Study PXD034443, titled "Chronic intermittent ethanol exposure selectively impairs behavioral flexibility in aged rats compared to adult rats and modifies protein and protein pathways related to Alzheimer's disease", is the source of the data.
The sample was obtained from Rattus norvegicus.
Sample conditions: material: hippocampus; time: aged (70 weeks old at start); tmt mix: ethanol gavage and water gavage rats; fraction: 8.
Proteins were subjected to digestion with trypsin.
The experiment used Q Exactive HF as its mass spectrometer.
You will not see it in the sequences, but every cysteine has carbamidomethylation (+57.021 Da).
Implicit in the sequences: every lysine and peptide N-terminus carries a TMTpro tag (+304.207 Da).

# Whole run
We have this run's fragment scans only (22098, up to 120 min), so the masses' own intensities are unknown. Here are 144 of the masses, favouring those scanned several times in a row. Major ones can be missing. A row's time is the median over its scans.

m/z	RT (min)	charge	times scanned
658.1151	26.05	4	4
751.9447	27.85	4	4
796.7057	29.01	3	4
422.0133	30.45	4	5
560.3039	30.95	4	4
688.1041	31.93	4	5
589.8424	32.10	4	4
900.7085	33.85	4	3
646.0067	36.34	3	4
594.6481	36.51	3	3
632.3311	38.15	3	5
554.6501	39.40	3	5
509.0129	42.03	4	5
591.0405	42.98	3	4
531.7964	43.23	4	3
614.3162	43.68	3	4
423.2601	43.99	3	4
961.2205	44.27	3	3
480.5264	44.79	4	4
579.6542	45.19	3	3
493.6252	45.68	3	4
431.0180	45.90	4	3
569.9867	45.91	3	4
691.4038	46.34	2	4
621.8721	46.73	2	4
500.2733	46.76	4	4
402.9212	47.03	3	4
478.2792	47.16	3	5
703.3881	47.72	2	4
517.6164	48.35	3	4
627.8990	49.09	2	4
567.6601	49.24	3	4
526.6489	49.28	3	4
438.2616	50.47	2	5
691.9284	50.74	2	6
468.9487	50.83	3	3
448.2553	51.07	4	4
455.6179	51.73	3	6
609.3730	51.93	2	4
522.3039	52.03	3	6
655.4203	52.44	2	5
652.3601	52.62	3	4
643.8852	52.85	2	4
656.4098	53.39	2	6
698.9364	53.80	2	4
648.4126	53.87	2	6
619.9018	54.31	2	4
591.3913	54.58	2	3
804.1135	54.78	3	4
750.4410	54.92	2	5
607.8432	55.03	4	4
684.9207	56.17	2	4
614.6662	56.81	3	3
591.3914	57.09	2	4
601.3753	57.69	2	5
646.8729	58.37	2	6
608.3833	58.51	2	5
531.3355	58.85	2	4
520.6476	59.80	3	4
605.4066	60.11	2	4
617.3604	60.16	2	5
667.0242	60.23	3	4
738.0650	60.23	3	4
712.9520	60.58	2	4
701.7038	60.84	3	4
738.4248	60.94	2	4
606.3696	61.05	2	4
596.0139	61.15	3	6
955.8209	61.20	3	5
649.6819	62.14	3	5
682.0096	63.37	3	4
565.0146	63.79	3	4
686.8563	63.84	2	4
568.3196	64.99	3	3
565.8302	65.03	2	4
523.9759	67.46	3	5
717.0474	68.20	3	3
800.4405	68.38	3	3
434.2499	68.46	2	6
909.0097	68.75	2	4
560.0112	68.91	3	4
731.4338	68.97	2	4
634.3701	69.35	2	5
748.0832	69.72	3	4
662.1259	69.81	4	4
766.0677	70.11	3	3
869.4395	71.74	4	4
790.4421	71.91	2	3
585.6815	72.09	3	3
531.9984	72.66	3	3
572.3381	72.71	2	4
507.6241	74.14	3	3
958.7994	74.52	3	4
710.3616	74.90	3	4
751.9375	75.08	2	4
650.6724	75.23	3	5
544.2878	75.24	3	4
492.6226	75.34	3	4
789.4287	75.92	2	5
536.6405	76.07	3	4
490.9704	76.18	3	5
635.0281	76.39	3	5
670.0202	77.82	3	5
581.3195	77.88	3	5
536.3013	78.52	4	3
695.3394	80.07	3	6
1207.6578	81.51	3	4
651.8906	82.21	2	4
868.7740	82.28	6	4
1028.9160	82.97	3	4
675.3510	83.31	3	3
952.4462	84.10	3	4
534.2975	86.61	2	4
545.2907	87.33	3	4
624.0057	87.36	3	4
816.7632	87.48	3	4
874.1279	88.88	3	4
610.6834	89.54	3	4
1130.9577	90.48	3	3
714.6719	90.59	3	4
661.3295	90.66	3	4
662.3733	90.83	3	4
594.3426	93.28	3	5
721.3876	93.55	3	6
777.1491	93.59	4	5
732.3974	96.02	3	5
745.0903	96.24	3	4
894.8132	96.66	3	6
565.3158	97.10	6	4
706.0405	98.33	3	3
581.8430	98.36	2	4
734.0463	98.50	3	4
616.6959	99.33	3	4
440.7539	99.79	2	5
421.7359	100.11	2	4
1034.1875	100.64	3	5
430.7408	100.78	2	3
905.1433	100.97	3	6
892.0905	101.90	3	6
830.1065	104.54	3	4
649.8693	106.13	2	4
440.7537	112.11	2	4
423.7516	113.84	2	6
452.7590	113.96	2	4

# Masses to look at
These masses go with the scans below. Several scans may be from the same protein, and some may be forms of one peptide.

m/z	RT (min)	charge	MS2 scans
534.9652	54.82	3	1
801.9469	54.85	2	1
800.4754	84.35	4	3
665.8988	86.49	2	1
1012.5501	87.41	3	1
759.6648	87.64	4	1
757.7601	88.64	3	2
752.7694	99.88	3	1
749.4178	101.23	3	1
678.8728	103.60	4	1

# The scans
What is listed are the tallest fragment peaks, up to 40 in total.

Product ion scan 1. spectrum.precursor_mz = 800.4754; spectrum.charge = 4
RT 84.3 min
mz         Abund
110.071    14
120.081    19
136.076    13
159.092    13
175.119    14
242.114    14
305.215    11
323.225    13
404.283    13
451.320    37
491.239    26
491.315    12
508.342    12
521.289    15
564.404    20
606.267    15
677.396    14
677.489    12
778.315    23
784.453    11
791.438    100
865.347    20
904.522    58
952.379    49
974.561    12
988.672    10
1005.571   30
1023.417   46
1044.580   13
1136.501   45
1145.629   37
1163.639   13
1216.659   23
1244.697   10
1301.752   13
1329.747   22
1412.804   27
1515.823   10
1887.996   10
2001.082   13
Putative peptide: SEPPPAGPSEKN(deam)SIPIPTIIIK, probability 0.75; alternatively something unlisted, probability 0.25
Ion assignments:
mz,ion
305.22,intact tag
451.32,y1
521.29,b2
564.40,y2
677.49,y3
988.67,y6
1145.63,b17-H2O++
1888.00,b13
2001.08,b14

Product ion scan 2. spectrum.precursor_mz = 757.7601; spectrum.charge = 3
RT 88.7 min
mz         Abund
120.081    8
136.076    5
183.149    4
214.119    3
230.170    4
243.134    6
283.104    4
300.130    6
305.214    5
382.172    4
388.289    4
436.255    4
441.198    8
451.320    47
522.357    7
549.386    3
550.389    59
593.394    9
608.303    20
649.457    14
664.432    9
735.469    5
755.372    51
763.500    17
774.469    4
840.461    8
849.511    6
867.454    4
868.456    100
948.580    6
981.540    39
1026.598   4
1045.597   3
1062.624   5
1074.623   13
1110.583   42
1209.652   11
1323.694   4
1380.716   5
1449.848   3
Putative peptide: MGDFLIEVNGQNVVK, probability 0.99
Ion assignments:
mz,ion
120.08,imm. F
214.12,internal-VN
243.13,internal-IE
300.13,internal-NGQ
305.21,intact tag
436.26,b1
451.32,y1
550.39,y2
608.30,b3
649.46,y3
755.37,b4
763.50,y4
840.46,a5
868.46,b5
948.58,y6
981.54,b6
1045.60,y7-NH3
1062.62,y7
1110.58,b7
1209.65,b8
1323.69,b9
1380.72,b10

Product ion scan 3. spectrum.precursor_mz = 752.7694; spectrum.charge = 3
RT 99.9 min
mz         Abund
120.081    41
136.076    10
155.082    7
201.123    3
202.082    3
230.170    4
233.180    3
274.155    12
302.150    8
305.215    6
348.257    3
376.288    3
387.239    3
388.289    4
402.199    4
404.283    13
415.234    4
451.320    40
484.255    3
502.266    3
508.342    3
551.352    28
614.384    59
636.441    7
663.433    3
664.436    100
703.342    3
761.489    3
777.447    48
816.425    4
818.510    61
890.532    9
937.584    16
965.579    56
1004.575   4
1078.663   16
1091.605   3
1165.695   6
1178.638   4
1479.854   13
Putative peptide: VFLPGFLSSNLYYK, probability 0.99
Ion assignments:
mz,ion
120.08,imm. F
136.08,imm. Y
155.08,internal-PG
201.12,internal-LS
202.08,internal-SN
302.15,internal-PGF
305.22,intact tag
376.29,a1
402.20,internal-LSSN
404.28,b1
415.23,internal-FLPG
451.32,y1
502.27,internal-PGFLS
551.35,b2
614.38,y2
636.44,a3
664.44,b3
761.49,b4
777.45,y3
818.51,b5
890.53,y4
937.58,a6
965.58,b6
1004.58,y5
1078.66,b7
1091.61,y6
1165.70,b8
1178.64,y7
1479.85,b11

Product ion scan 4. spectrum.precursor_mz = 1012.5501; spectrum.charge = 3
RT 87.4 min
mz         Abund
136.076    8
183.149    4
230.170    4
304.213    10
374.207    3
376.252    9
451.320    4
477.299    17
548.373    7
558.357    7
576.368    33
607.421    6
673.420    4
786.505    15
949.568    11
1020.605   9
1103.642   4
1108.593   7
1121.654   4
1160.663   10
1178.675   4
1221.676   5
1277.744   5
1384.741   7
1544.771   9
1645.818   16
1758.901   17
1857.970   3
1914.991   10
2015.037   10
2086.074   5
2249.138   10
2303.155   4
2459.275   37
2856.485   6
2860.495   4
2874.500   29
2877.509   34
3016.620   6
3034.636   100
Putative peptide: ATVPIYATGVLTCYIQEEDRK, probability 0.99
Ion assignments:
mz,ion
136.08,imm. Y
304.21,y2++
374.21,internal-PIY
376.25,b1
451.32,y1
477.30,b2
548.37,a3
558.36,b3-H2O
576.37,b3
607.42,y2
673.42,b4
786.51,b5
949.57,b6
1020.61,b7
1103.64,b8-H2O
1108.59,y6
1121.65,b8
1160.66,b9-H2O
1178.68,b9
1221.68,y7
1277.74,b10
1384.74,y8
1544.77,y9
1645.82,y10
1758.90,y11
1857.97,y12
1914.99,y13

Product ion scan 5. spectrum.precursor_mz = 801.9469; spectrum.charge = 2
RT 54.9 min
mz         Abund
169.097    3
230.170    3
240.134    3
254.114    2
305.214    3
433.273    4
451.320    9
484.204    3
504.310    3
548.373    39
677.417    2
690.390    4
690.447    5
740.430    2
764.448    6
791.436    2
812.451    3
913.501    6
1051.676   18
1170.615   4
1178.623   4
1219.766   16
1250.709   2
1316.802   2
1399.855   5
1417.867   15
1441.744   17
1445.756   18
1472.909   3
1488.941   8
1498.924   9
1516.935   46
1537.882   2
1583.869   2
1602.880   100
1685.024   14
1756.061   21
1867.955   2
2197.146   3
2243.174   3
Putative peptide: QAWTTMEK, probability 0.90
Ion assignments:
mz,ion
305.21,intact tag
433.27,b1
451.32,y1
504.31,b2
690.39,b3
791.44,b4
812.45,y4
913.50,y5
1170.62,y7
1602.88,precursor

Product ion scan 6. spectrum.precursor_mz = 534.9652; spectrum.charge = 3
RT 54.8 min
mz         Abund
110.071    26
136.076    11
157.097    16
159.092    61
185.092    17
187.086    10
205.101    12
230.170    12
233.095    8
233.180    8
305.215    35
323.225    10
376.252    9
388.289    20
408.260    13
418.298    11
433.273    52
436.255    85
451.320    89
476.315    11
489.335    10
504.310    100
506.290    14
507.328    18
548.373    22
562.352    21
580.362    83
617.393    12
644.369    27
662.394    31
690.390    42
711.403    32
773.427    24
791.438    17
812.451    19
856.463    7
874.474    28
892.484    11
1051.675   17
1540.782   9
Same neutral mass as scan 5, at another charge and at about the same time. Shared peaks include that scan's b1, b2, b3, b4, y1 and y4.
Putative peptide: QAWTTMEK, probability 0.99
Ion assignments:
mz,ion
159.09,imm. W
205.10,internal-TM-CO
233.10,internal-TM
305.22,intact tag
433.27,b1
451.32,y1
476.32,a2
504.31,b2
562.35,y2-H2O
580.36,y2
662.39,a3
690.39,b3
711.40,y3
773.43,b4-H2O
791.44,b4
812.45,y4
874.47,b5-H2O
892.48,b5

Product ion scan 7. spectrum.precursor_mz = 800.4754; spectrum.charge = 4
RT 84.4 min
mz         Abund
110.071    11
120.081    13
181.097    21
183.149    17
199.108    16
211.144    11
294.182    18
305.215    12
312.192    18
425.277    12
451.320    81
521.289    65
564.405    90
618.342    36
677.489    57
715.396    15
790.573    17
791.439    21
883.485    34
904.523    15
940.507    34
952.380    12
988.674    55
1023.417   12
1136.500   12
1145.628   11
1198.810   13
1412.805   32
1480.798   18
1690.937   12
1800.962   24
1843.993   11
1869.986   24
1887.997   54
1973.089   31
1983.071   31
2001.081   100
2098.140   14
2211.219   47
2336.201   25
Putative peptide: SEPPPAGPSEKN(deam)SIPIPTIIIK, probability 0.95
Ion assignments:
mz,ion
181.10,internal-PT-H2O
183.15,internal-IP-CO
199.11,internal-PT
211.14,internal-IP
294.18,internal-IPT-H2O
305.22,intact tag
312.19,internal-IPT
425.28,internal-IPTI
451.32,y1
521.29,b2
564.41,y2
618.34,b3
677.49,y3
715.40,b4
790.57,y4
883.49,b6
940.51,b7
988.67,y6
1145.63,b17-H2O++
1198.81,y8
1800.96,b12
1869.99,b13-H2O
1888.00,b13
1973.09,a14
1983.07,b14-H2O
2001.08,b14
2098.14,b15
2211.22,b16

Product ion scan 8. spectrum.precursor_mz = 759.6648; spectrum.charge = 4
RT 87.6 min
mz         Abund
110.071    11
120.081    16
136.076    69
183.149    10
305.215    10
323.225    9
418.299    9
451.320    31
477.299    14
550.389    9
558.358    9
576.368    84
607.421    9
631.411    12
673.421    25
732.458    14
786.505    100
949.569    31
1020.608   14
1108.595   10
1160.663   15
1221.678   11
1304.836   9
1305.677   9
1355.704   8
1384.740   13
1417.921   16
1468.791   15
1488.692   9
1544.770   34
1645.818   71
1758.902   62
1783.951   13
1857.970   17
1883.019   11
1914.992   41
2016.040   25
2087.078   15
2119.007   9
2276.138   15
Same neutral mass as scan 4, at another charge and at about the same time. The peaks in common include scan 4's y6, y7, y8, y9, y10, y11, y12 and y13.
Putative peptide: ATVPIYATGVLTCYIQEEDRK, probability 0.99
Ion assignments:
mz,ion
136.08,imm. Y
305.22,intact tag
451.32,y1
477.30,b2
558.36,b3-H2O
576.37,b3
607.42,y2
673.42,b4
786.51,b5
949.57,b6
1020.61,b7
1108.60,y6
1160.66,b9-H2O
1221.68,y7
1384.74,y8
1544.77,y9
1645.82,y10
1758.90,y11
1857.97,y12
1914.99,y13
2016.04,y14
2087.08,y15

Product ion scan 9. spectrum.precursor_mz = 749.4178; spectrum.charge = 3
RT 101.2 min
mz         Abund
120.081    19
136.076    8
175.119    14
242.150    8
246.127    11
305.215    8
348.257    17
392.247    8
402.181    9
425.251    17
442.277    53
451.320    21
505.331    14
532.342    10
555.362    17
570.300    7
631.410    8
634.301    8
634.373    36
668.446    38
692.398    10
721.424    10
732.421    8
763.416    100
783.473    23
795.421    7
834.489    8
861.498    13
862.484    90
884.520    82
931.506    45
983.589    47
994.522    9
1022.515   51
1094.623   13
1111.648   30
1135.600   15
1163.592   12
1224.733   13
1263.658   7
Putative peptide: SLEEVCLQVTDLLPGLR, probability 0.99
Ion assignments:
mz,ion
175.12,y1
242.15,internal-LQ
305.22,intact tag
392.25,b1
402.18,internal-CLQ
425.25,y4-NH3
442.28,y4
505.33,b2
555.36,y5
634.37,b3
668.45,y6
763.42,b4
783.47,y7
834.49,a5
862.48,b5
884.52,y8
983.59,y9
994.52,a6
1022.52,b6
1094.62,y10-NH3
1111.65,y10
1135.60,b7
1224.73,y11
1263.66,b8

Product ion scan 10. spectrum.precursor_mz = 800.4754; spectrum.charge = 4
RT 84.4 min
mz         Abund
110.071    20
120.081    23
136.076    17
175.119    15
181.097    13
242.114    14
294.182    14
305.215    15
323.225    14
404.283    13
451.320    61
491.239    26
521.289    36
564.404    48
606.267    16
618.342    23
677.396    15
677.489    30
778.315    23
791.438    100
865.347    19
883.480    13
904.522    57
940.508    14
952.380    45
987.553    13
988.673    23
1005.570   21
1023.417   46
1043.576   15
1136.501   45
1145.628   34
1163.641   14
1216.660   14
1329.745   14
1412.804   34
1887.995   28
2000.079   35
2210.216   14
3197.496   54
The same precursor as scan 7 and at about the same time. Recurring here: scan 7's b3, b6, b7, b13, y1, y2, y3 and y6.
Putative peptide: SEPPPAGPSEKN(deam)SIPIPTIIIK, probability 0.90
Ion assignments:
mz,ion
242.11,internal-GPS
305.22,intact tag
451.32,y1
521.29,b2
564.40,y2
618.34,b3
677.49,y3
883.48,b6
940.51,b7
988.67,y6
1145.63,b17-H2O++
1888.00,b13

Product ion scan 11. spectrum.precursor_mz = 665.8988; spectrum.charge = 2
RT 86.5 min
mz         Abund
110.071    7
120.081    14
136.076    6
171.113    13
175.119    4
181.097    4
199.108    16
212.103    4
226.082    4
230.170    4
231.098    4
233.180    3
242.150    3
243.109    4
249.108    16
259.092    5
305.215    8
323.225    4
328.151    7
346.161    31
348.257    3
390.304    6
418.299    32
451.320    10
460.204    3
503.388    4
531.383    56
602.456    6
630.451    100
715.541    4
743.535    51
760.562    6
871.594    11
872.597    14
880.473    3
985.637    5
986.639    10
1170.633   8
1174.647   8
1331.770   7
Putative peptide: LIVIQNPTE, probability 0.99
Ion assignments:
mz,ion
171.11,internal-PT-CO
181.10,internal-PT-H2O
199.11,internal-PT
212.10,internal-NP
231.10,y2-H2O
242.15,internal-IQ
243.11,internal-QN
249.11,y2
305.22,intact tag
328.15,y3-H2O
346.16,y3
390.30,a1
418.30,b1
460.20,y4
503.39,a2
531.38,b2
602.46,a3
630.45,b3
715.54,a4
743.54,b4
871.59,b5
985.64,b6

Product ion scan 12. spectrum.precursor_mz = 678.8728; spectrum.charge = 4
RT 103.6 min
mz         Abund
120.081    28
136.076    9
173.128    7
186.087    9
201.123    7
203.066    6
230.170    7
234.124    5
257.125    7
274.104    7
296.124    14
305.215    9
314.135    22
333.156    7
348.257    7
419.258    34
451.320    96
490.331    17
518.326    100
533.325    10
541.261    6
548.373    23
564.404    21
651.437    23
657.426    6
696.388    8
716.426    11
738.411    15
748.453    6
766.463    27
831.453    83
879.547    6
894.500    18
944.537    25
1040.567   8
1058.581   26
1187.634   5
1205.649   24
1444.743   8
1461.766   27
Putative peptide: NVPTDINFANAVSDALDSLK, probability 0.99
Ion assignments:
mz,ion
120.08,imm. F
173.13,internal-SL-CO
186.09,internal-AN
201.12,internal-SL
203.07,internal-SD
257.13,internal-ANA
274.10,internal-SDA
296.12,internal-PTD-H2O
305.22,intact tag
314.14,internal-PTD
333.16,internal-NFA
419.26,b1
451.32,y1
490.33,a2
518.33,b2
541.26,internal-PTDIN
564.40,y2
651.44,y3
716.43,b4
748.45,y4-H2O
766.46,y4
831.45,b5
879.55,y5
944.54,b6
1040.57,b7-H2O
1058.58,b7
1187.63,b8-H2O
1205.65,b8
1444.74,b11-NH3
1461.77,b11

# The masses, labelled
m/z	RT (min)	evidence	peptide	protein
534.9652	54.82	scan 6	QAWTTMEK	Akap10
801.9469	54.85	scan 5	QAWTTMEK	Akap10
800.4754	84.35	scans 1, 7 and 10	SEPPPAGPSEKN(deam)SIPIPTIIIK	Shank1
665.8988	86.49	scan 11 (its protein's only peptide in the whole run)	LIVIQNPTE	Dynlrb1 (rests on one peptide)
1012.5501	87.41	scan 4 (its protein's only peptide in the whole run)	ATVPIYATGVLTCYIQEEDRK	Relch (rests on one peptide)
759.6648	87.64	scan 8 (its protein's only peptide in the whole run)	ATVPIYATGVLTCYIQEEDRK	Relch (rests on one peptide)
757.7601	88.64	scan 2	MGDFLIEVNGQNVVK	Shank1
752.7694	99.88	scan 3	VFLPGFLSSNLYYK	Akap10
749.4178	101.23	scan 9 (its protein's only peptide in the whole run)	SLEEVCLQVTDLLPGLR	Scap (rests on one peptide)
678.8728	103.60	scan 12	NVPTDINFANAVSDALDSLK	Enpp6

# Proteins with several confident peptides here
- Scans 2, 7 and 10: 2 peptides of SH3 and multiple ankyrin repeat domains protein 1 (Shank1, Q9WV48). These scans cover residues 718-732 and 1147-1168 of its 2167 residues. Scan 1 may belong here too.
- Scans 3, 5 and 6: 2 peptides of A-kinase anchor protein 10, mitochondrial (Akap10, A0A8I6ABZ8). These scans cover residues 484-505 of its 676 residues.